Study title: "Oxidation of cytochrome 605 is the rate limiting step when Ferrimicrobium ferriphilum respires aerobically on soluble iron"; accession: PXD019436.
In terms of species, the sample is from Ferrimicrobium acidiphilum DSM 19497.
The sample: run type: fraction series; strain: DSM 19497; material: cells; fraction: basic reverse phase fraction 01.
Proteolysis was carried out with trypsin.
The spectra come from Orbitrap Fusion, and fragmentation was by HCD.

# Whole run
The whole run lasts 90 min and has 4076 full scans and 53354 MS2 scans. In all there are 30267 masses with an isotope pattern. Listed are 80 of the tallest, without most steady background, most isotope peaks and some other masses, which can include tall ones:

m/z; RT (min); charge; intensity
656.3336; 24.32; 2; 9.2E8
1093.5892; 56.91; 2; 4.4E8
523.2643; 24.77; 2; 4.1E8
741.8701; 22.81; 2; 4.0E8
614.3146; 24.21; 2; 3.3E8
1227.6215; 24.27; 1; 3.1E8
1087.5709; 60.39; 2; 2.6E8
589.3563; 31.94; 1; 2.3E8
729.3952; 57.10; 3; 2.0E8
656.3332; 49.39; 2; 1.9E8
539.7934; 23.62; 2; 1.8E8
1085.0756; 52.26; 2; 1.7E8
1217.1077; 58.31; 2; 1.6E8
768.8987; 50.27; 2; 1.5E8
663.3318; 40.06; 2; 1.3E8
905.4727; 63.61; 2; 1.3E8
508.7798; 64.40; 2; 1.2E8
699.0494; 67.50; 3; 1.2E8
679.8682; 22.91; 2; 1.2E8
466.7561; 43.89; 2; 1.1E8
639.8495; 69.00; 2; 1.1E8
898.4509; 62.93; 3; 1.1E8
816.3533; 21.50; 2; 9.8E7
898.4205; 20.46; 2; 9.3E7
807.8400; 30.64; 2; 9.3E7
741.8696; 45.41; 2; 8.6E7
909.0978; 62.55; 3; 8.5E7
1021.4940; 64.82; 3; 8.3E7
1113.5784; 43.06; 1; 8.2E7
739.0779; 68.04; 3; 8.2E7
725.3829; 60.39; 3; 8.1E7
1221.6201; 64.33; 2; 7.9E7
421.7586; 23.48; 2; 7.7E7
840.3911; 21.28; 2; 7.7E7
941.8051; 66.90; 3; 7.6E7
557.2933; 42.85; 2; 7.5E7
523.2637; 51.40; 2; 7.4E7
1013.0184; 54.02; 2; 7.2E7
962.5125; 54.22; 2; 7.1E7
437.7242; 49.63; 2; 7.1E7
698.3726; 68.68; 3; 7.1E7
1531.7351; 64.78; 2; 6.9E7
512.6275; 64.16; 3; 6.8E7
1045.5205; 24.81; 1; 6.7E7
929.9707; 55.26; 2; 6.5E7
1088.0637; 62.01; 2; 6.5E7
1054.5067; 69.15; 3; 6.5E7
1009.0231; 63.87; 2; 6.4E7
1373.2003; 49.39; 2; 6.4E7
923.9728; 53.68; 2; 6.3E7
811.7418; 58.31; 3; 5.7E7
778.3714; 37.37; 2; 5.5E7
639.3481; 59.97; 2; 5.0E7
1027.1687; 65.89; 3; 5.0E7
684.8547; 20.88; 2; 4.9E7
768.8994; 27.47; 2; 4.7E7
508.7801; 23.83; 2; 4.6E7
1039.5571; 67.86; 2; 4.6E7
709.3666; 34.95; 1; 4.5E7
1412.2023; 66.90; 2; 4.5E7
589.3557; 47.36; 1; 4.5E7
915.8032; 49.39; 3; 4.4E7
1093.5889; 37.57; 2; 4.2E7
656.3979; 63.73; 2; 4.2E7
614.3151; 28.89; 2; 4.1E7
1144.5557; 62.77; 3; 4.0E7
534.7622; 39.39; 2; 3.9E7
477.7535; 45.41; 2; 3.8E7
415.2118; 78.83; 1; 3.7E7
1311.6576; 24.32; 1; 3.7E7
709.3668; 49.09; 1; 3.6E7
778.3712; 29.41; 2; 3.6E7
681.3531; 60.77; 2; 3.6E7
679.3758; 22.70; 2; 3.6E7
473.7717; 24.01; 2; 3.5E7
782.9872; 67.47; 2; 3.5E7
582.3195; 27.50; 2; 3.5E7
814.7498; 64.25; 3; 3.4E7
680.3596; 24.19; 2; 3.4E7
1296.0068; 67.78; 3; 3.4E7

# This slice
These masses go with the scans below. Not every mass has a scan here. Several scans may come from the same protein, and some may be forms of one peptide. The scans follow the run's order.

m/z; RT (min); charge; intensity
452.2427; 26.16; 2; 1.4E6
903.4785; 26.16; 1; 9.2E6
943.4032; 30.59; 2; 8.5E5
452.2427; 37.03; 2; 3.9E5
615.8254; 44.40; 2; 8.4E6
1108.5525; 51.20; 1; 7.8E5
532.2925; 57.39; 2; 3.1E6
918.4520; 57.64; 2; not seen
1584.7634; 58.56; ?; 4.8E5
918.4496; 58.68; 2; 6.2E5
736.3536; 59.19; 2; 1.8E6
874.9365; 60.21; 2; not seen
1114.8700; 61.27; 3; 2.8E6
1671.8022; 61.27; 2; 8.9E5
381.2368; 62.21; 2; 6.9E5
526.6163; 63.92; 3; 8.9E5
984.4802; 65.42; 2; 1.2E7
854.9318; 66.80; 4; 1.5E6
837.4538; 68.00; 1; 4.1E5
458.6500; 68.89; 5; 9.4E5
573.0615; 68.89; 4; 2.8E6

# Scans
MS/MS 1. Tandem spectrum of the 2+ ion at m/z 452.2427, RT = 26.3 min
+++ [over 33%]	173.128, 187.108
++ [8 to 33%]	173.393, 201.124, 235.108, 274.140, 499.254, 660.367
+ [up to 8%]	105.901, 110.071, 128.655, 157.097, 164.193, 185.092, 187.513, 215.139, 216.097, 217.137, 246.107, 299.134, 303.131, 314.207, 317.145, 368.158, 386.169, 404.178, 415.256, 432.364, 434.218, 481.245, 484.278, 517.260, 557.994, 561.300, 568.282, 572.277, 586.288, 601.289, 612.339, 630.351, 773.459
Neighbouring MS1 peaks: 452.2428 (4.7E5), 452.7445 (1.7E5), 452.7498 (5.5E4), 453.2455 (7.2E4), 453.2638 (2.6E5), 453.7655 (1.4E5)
Peptide call: SLITSGASPA
P(correct): 99%
Peak labels: 157.097 = int SP-CO, 173.128 = a2, 185.092 = int SP, 187.108 = y2, 201.124 = b2, 215.139 = int IT, 216.097 = int SGA, 246.107 = int TSG, 274.140 = y3, 303.131 = int SGAS, 314.207 = b3, 317.145 = int TSGA, 415.256 = b4, 484.278 = b5-H2O, 612.339 = b7-H2O, 630.351 = b7

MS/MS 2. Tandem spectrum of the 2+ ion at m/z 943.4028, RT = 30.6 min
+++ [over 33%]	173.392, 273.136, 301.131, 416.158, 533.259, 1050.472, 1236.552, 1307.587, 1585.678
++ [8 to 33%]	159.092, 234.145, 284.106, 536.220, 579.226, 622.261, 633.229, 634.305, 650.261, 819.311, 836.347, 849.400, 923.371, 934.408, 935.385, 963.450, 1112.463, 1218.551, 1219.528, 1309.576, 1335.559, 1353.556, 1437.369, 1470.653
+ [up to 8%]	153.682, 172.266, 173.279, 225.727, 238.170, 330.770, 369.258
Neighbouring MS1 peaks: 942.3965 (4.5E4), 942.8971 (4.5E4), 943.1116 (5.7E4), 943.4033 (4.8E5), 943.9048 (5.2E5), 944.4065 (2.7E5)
Peptide call: NWDYAWSNSQTPSDSK
P(correct): 99%
Peak labels: 159.092 = immonium W, 234.145 = y2, 273.136 = a2, 284.106 = b2-NH3, 301.131 = b2, 416.158 = b3, 533.259 = y5, 579.226 = b4, 622.261 = a5, 633.229 = b5-NH3, 634.305 = y6, 650.261 = b5, 819.311 = b6-NH3, 836.347 = b6, 849.400 = y8, 923.371 = b7, 934.408 = parent-H2O++, 963.450 = y9, 1050.472 = y10, 1218.551 = y11-H2O, 1219.528 = y11-NH3, 1236.552 = y11, 1307.587 = y12, 1353.556 = b11, 1470.653 = y13, 1585.678 = y14

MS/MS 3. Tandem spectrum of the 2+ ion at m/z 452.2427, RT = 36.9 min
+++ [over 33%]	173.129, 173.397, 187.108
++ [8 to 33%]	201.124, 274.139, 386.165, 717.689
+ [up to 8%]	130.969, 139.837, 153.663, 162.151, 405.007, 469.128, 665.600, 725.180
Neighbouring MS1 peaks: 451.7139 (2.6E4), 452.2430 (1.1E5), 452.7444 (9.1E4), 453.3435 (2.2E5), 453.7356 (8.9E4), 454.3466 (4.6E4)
Same precursor as scan 1, but 11 min later. The peaks in common include scan 1's b2, y2 and y3.
Peptide call: SLITSGASPA
P(correct): 75%
Peak labels: 173.129 = a2, 187.108 = y2, 201.124 = b2, 274.139 = y3

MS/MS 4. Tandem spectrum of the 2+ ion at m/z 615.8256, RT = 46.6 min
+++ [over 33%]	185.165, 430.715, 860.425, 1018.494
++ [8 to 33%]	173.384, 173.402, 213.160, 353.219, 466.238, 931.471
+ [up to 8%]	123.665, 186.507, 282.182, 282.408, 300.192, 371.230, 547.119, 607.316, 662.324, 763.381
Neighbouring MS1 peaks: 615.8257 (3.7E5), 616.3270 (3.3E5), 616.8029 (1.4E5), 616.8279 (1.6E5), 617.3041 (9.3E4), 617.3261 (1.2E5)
Peptide call: LVSAPTNTGTNR
P(correct): 90%
Peak labels: 185.165 = a2, 213.160 = b2, 282.182 = b3-H2O, 300.192 = b3, 353.219 = b4-H2O, 371.230 = b4, 430.715 = y8++, 466.238 = y9++, 607.316 = parent-NH3++, 662.324 = y6, 860.425 = y8, 931.471 = y9, 1018.494 = y10

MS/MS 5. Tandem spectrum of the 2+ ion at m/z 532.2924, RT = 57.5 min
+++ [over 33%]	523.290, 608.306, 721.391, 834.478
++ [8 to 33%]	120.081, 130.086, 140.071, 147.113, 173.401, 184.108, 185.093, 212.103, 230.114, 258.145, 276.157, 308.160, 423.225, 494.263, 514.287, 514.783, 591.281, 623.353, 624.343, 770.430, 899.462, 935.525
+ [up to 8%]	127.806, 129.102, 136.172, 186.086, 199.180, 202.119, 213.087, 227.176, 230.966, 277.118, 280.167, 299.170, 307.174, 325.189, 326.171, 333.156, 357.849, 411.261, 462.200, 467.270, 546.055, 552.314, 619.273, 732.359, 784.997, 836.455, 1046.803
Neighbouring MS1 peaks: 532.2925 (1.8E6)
Peptide call: QTLINAFEK
P(correct): 99%
Peak labels: 120.081 = immonium F, 129.102 = y1-H2O, 130.086 = y1-NH3, 147.113 = y1, 186.086 = int NA, 199.180 = int LI-CO, 202.119 = a2, 212.103 = b2-H2O, 213.087 = b2-NH3, 227.176 = int LI, 230.114 = b2, 258.145 = y2-H2O, 276.157 = y2, 277.118 = int FE, 299.170 = int INA, 325.189 = b3-H2O, 326.171 = b3-NH3, 333.156 = int NAF, 423.225 = y3, 462.200 = int NAFE, 494.263 = y4, 523.290 = parent-H2O++, 552.314 = b5-H2O, 591.281 = y5-NH3, 608.306 = y5, 623.353 = b6-H2O, 624.343 = b6-NH3, 721.391 = y6, 770.430 = b7-H2O, 834.478 = y7, 899.462 = b8-H2O, 935.525 = y8

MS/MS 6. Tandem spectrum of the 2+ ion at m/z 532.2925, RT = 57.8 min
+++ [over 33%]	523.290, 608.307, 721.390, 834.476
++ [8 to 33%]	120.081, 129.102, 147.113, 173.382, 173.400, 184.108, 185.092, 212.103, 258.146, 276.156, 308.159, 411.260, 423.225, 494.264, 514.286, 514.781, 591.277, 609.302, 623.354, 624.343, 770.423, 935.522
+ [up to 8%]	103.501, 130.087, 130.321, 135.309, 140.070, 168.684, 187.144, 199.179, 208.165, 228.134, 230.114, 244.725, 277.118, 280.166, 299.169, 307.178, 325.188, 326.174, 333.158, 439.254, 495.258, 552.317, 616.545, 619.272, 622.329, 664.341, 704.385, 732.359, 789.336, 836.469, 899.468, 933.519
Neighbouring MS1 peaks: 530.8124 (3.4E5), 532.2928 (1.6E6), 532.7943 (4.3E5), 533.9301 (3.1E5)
The same precursor as scan 5 and at about the same time. Recurring here: that scan's y1, y2, y3, y4, y5, y6, y7 and y8.
Peptide call: QTLINAFEK
P(correct): 99%
Peak labels: 120.081 = immonium F, 129.102 = y1-H2O, 130.087 = y1-NH3, 147.113 = y1, 212.103 = b2-H2O, 228.134 = int IN, 230.114 = b2, 258.146 = y2-H2O, 276.156 = y2, 277.118 = int FE, 325.188 = b3-H2O, 326.174 = b3-NH3, 333.158 = int NAF, 423.225 = y3, 439.254 = b4-NH3, 494.264 = y4, 523.290 = parent-H2O++, 552.317 = b5-H2O, 591.277 = y5-NH3, 608.307 = y5, 623.354 = b6-H2O, 624.343 = b6-NH3, 721.390 = y6, 770.423 = b7-H2O, 834.476 = y7, 899.468 = b8-H2O, 935.522 = y8

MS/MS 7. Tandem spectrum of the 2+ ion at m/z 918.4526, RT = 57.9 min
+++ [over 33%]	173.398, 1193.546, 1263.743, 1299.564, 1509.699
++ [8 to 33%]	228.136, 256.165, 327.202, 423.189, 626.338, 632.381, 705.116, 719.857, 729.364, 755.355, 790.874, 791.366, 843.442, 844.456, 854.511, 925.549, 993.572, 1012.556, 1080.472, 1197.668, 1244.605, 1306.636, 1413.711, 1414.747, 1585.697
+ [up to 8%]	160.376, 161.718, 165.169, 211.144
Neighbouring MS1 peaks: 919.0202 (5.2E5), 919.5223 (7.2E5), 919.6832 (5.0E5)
Peptide call: VGVAPLPTFSGHSYPGYS
P(correct): 60%
Peak labels: 228.136 = int GVA, 256.165 = b3, 327.202 = b4, 423.189 = y4, 755.355 = y14++, 790.874 = y15++, 1299.564 = y12, 1413.711 = b14, 1509.699 = y14

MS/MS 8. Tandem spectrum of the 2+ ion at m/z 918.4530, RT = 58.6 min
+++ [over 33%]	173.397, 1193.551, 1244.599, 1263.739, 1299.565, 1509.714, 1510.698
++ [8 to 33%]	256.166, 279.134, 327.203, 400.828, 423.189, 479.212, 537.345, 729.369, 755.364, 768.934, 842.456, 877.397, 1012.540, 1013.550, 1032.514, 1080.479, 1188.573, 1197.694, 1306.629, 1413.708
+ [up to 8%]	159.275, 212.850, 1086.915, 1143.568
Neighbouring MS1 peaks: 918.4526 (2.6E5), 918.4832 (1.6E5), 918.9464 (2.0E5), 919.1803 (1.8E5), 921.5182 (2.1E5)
Peptide call: VGVAPLPTFSGHSYPGYS
P(correct): 60%
Peak labels: 256.166 = b3, 327.203 = b4, 423.189 = y4, 537.345 = b6, 755.364 = y14++, 1299.565 = y12, 1413.708 = b14, 1509.714 = y14

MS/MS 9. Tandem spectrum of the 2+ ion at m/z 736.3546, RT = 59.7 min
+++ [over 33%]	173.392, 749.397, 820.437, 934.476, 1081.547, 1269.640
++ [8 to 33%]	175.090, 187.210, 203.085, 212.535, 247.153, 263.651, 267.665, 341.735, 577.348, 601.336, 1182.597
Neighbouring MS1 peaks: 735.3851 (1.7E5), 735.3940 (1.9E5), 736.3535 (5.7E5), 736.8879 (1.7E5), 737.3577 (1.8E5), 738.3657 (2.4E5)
Peptide call: AMSTFNAGDAAFLR
P(correct): 99%
Peak labels: 175.090 = a2, 203.085 = b2, 577.348 = y5, 749.397 = y7, 820.437 = y8, 934.476 = y9, 1081.547 = y10, 1182.597 = y11, 1269.640 = y12

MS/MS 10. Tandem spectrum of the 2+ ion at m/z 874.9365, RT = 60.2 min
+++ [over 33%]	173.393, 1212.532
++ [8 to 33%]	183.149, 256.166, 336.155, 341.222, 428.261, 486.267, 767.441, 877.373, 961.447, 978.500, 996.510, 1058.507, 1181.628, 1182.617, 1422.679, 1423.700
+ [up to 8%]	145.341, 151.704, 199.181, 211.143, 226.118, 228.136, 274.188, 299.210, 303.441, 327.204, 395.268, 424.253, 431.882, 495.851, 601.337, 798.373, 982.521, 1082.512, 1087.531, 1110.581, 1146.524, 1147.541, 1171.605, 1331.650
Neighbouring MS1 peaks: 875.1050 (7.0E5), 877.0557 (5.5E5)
Peptide call: VGVAPLPTFSGHSYPGY
P(correct): 80%
Peak labels: 256.166 = b3, 299.210 = a4, 327.204 = b4, 336.155 = y3, 424.253 = b5, 1212.532 = y11, 1422.679 = y13

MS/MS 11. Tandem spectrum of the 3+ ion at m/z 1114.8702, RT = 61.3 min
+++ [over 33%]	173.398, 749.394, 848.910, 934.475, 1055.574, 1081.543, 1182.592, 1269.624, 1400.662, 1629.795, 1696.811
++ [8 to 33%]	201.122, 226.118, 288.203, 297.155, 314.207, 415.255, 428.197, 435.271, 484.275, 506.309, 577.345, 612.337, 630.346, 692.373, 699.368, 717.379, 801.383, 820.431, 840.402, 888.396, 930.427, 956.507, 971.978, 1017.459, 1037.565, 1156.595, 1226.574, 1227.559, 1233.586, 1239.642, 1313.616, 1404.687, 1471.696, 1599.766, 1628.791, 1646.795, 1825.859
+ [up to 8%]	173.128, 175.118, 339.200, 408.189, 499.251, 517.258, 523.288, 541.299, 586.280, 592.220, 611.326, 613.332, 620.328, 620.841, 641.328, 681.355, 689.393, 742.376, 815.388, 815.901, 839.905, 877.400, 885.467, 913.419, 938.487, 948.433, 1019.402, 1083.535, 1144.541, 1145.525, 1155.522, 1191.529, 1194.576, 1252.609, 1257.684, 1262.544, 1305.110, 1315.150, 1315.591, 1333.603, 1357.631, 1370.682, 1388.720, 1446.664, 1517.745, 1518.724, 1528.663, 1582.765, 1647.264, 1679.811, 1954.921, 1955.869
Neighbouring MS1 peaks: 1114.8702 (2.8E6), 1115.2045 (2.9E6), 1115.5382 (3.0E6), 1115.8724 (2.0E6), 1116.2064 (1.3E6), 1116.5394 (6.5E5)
Against scan 9, this peptide measures about 1870.89 Da heavier. Recurring here: scan 9's y5, y7, y8, y9, y10, y11 and y12.
Peptide call: SLITSGASPAAVTTMEEPQAMSTFNAGDAAFLR
P(correct): 99%
Peak labels: 173.128 = a2, 175.118 = y1, 201.122 = b2, 226.118 = int PQ, 288.203 = y2, 297.155 = int PQA, 314.207 = b3, 339.200 = int PAAV, 415.255 = b4, 428.197 = int PQAM, 435.271 = y3, 484.275 = b5-H2O, 506.309 = y4, 541.299 = b6-H2O, 577.345 = y5, 612.337 = b7-H2O, 630.346 = b7, 692.373 = y6, 699.368 = b8-H2O, 717.379 = b8, 749.394 = y7, 820.431 = y8, 839.905 = y16-H2O++, 840.402 = y16-NH3++, 848.910 = y16++, 885.467 = b10, 934.475 = y9, 938.487 = b11-H2O, 956.507 = b11, 1037.565 = b12-H2O, 1055.574 = b12, 1081.543 = y10, 1182.592 = y11, 1269.624 = y12, 1305.110 = y25-NH3++, 1313.616 = y25++, 1388.720 = b15, 1400.662 = y13, 1471.696 = y14, 1517.745 = b16, 1599.766 = y15, 1628.791 = b17-H2O, 1646.795 = b17, 1696.811 = y16, 1825.859 = y17

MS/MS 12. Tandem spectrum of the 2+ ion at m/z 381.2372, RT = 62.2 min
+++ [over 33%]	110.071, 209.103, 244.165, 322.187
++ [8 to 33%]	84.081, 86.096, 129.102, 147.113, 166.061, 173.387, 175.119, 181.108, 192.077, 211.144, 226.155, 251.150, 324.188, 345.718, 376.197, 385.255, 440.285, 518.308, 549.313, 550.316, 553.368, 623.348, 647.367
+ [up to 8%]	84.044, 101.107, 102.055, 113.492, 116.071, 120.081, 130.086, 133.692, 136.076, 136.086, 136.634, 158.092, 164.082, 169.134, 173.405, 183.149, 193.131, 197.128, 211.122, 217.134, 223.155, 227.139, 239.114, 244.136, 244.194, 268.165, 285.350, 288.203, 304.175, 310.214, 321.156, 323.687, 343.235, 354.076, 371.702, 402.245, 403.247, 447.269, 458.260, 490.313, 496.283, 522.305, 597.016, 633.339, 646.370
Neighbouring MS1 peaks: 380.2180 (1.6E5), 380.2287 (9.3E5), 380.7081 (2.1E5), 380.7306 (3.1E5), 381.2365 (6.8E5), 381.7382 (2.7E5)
Peptide call: AHLPVPK
P(correct): 99%
Peak labels: 84.081 = immonium K-NH3, 86.096 = immonium L/I, 101.107 = immonium K, 110.071 = immonium H, 129.102 = y1-H2O, 130.086 = y1-NH3, 147.113 = y1, 169.134 = int PV-CO, 181.108 = a2, 183.149 = int LP-CO, 197.128 = int PV, 209.103 = b2, 211.144 = int LP, 223.155 = int HL-CO, 226.155 = y2-H2O, 227.139 = y2-NH3, 244.165 = y2, 251.150 = int HL, 304.175 = b3-H2O, 310.214 = int LPV, 322.187 = b3, 343.235 = y3, 345.718 = y6++, 440.285 = y4, 447.269 = int HLPV, 490.313 = a5, 518.308 = b5, 553.368 = y5

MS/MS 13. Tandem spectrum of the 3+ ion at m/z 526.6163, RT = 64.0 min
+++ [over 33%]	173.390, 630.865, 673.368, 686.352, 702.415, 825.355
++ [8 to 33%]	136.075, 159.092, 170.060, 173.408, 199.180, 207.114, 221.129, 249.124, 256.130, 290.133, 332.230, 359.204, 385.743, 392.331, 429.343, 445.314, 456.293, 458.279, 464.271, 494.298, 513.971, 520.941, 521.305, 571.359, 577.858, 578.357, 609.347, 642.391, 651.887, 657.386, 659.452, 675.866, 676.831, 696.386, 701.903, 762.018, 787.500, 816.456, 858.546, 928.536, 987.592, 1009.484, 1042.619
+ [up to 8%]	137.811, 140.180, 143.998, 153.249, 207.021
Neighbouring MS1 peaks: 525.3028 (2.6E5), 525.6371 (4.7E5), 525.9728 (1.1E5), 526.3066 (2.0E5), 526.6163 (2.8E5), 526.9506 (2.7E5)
Peptide call: WMSSVQ(+0.98)AQTILGKK
P(correct): 99%
Peak labels: 159.092 = immonium W, 290.133 = a2, 332.230 = y3, 385.743 = y7-NH3++, 445.314 = y4, 494.298 = y9++, 520.941 = parent-NH3+++, 630.865 = y12++, 659.452 = y6, 696.386 = y13++, 787.500 = y7, 858.546 = y8, 987.592 = y9

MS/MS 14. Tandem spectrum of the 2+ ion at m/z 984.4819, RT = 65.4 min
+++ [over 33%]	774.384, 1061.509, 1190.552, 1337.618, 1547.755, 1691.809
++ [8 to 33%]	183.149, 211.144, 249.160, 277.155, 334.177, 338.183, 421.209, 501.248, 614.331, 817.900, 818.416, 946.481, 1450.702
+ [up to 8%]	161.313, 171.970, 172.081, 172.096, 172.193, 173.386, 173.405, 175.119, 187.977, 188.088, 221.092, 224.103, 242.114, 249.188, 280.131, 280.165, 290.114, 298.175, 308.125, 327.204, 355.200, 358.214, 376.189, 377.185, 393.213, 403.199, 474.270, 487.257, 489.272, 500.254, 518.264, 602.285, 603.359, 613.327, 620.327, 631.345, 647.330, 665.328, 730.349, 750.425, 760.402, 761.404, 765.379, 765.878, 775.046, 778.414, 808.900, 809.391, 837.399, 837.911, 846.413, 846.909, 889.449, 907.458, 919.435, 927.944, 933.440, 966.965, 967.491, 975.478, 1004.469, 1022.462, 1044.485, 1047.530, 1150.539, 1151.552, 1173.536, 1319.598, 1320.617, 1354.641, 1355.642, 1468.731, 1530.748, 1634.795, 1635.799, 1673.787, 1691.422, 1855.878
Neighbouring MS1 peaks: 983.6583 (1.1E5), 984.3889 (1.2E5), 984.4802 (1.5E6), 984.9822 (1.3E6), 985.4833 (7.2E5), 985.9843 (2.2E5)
Peptide call: IYGSPLFEDQGFLYYR
P(correct): 99%
Peak labels: 175.119 = y1, 183.149 = int PL-CO, 211.144 = int PL, 221.092 = int YG, 224.103 = int GSP-H2O, 242.114 = int GSP, 249.160 = a2, 277.155 = b2, 280.165 = int SPL-H2O, 290.114 = int YGS-H2O, 298.175 = int SPL, 308.125 = int YGS, 334.177 = b3, 338.183 = y2, 355.200 = int GSPL, 358.214 = int PLF, 393.213 = a4, 403.199 = b4-H2O, 421.209 = b4, 487.257 = int PLFE, 500.254 = b5-H2O, 501.248 = y3, 518.264 = b5, 602.285 = int PLFED, 614.331 = y4, 631.345 = b6, 750.425 = a7, 760.402 = b7-H2O, 761.404 = y5, 765.379 = y12-H2O++, 765.878 = y12-NH3++, 774.384 = y12++, 778.414 = b7, 808.900 = y13-H2O++, 809.391 = y13-NH3++, 817.900 = y13++, 818.416 = y6, 837.399 = y14-H2O++, 846.413 = y14++, 846.909 = y14++ M+1, 889.449 = b8-H2O, 907.458 = b8, 919.435 = y15-NH3++, 927.944 = y15++, 946.481 = y7, 975.478 = parent-H2O++, 1004.469 = b9-H2O, 1044.485 = y8-NH3, 1061.509 = y8, 1150.539 = b10, 1151.552 = b10 M+1, 1173.536 = y9-NH3, 1190.552 = y9, 1319.598 = y10-H2O, 1337.618 = y10, 1354.641 = b12, 1355.642 = b12 M+1, 1450.702 = y11, 1547.755 = y12, 1634.795 = y13, 1635.799 = y13 M+1, 1673.787 = y14-H2O, 1691.809 = y14

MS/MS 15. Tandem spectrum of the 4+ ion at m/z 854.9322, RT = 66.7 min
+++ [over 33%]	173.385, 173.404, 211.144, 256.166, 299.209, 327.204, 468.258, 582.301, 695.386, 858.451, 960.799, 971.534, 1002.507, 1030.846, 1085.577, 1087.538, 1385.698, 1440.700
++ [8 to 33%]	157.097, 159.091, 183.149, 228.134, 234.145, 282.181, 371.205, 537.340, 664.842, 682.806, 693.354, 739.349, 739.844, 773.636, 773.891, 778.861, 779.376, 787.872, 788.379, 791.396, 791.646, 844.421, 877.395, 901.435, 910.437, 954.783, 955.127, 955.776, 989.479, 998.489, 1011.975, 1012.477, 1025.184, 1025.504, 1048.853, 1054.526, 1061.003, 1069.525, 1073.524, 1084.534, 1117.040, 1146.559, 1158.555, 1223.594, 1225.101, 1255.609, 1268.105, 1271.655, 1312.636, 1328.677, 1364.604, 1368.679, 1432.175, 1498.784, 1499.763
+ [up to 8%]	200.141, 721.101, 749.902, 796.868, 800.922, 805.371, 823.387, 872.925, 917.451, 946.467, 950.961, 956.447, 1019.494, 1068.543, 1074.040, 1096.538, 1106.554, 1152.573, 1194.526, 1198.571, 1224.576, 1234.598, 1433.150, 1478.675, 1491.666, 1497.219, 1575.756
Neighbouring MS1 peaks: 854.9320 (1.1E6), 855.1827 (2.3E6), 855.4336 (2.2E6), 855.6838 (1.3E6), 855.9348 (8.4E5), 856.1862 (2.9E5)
Peptide call: VGVAPLPTFSGHSYPGYSTIGGWNLYINPHSK
P(correct): 99%
Peak labels: 157.097 = b2, 159.091 = immonium W, 183.149 = int PL-CO, 200.141 = int NL-CO, 211.144 = int PL, 228.134 = int NL, 234.145 = y2, 256.166 = b3, 282.181 = int APL, 299.209 = a4, 327.204 = b4, 371.205 = y3, 468.258 = y4, 537.340 = b6, 582.301 = y5, 664.842 = y11++, 693.354 = y12++, 695.386 = y6, 749.902 = y13++, 858.451 = y7, 950.961 = b19-H2O++, 960.799 = y26+++, 971.534 = y8, 998.489 = y27+++, 1002.507 = y18++, 1030.846 = y28+++, 1054.526 = y29+++, 1068.543 = y9-NH3, 1085.577 = y9, 1087.538 = y30+++, 1106.554 = y31+++, 1223.594 = b24++, 1268.105 = y23++, 1271.655 = y10, 1328.677 = y11, 1368.679 = y12-NH3, 1385.698 = y12, 1432.175 = y26-NH3++, 1440.700 = y26++, 1498.784 = y13

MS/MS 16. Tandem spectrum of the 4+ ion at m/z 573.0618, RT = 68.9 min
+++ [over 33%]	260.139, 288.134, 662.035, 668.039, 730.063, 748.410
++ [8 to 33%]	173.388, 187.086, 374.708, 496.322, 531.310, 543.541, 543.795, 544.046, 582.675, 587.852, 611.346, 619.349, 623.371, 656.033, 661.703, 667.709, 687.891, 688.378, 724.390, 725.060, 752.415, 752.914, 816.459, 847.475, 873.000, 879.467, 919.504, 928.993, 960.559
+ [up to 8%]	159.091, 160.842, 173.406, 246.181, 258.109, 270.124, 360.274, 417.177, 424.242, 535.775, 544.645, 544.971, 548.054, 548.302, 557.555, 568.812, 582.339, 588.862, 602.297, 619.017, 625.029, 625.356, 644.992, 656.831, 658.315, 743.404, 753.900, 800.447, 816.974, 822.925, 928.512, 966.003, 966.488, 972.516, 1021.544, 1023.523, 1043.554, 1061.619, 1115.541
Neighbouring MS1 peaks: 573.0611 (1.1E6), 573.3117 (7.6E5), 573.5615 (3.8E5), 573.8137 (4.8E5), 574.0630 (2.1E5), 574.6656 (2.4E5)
Peptide call: TWEQLKQ(+0.98)EALTLVHDHLVK
P(correct): 98%
Peak labels: 159.091 = immonium W, 246.181 = y2, 258.109 = int EQ, 260.139 = a2, 270.124 = b2-H2O, 288.134 = b2, 374.708 = y6++, 417.177 = b3, 424.242 = y7++, 496.322 = y4, 531.310 = y9++, 544.645 = y14+++, 568.812 = parent-NH3++++, 582.339 = y15+++, 582.675 = y15+++ M+1, 587.852 = y10++, 611.346 = y5, 623.371 = y11++, 625.029 = y16+++, 656.831 = b11-NH3++, 658.315 = b5, 668.039 = y17+++, 687.891 = y12++, 730.063 = y18+++, 743.404 = y13-H2O++, 748.410 = y6, 752.415 = y13++, 752.914 = y13++ M+1, 816.459 = y14++, 847.475 = y7, 873.000 = y15++, 928.512 = y16-NH3++, 960.559 = y8, 966.003 = b16++, 1061.619 = y9, 1115.541 = b9

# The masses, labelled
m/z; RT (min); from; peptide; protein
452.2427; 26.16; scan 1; SLITSGASPA; Putative ABC transporter-binding protein (A0A0D8FQH5)
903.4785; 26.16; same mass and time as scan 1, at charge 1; SLITSGASPA; Putative ABC transporter-binding protein (A0A0D8FQH5)
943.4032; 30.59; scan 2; NWDYAWSNSQTPSDSK; Putative ABC transporter-binding protein (A0A0D8FQH5)
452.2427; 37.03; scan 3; SLITSGASPA (uncertain); Putative ABC transporter-binding protein (A0A0D8FQH5), if the peptide is right
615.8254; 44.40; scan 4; LVSAPTNTGTNR; Putative ABC transporter-binding protein (A0A0D8FQH5)
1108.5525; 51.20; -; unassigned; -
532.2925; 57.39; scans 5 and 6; QTLINAFEK; Putative ABC transporter-binding protein (A0A0D8FQH5)
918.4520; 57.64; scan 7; VGVAPLPTFSGHSYPGYS (uncertain); Putative ABC transporter-binding protein (A0A0D8FQH5), if the peptide is right
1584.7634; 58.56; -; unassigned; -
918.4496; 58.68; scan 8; VGVAPLPTFSGHSYPGYS (uncertain); Putative ABC transporter-binding protein (A0A0D8FQH5), if the peptide is right
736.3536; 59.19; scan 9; AMSTFNAGDAAFLR; Putative ABC transporter-binding protein (A0A0D8FQH5)
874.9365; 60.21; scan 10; VGVAPLPTFSGHSYPGY (uncertain); Putative ABC transporter-binding protein (A0A0D8FQH5), if the peptide is right
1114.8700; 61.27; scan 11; SLITSGASPAAVTTMEEPQAMSTFNAGDAAFLR; Putative ABC transporter-binding protein (A0A0D8FQH5)
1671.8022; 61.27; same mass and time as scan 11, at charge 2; SLITSGASPAAVTTMEEPQAMSTFNAGDAAFLR; Putative ABC transporter-binding protein (A0A0D8FQH5)
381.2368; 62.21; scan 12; AHLPVPK; Putative ABC transporter-binding protein (A0A0D8FQH5)
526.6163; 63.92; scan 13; WMSSVQ(+0.98)AQTILGKK; Putative ABC transporter-binding protein (A0A0D8FQH5)
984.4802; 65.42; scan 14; IYGSPLFEDQGFLYYR; Putative ABC transporter-binding protein (A0A0D8FQH5)
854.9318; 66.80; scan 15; VGVAPLPTFSGHSYPGYSTIGGWNLYINPHSK; Putative ABC transporter-binding protein (A0A0D8FQH5)
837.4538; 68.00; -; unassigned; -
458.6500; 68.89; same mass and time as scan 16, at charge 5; TWEQLKQ(+0.98)EALTLVHDHLVK; Putative ABC transporter-binding protein (A0A0D8FQH5)
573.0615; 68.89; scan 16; TWEQLKQ(+0.98)EALTLVHDHLVK; Putative ABC transporter-binding protein (A0A0D8FQH5)

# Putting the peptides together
- Scans 1, 2, 4, 5, 6, 9, 11, 12, 13, 14, 15 and 16: 11 peptides of Putative ABC transporter-binding protein (FEAC_27220, A0A0D8FQH5). These scans cover residues 66-74, 83-94, 156-171, 178-203, 255-303, 308-339 and 350-363 of its 445 residues. Scans 3, 7, 8 and 10 may belong here too.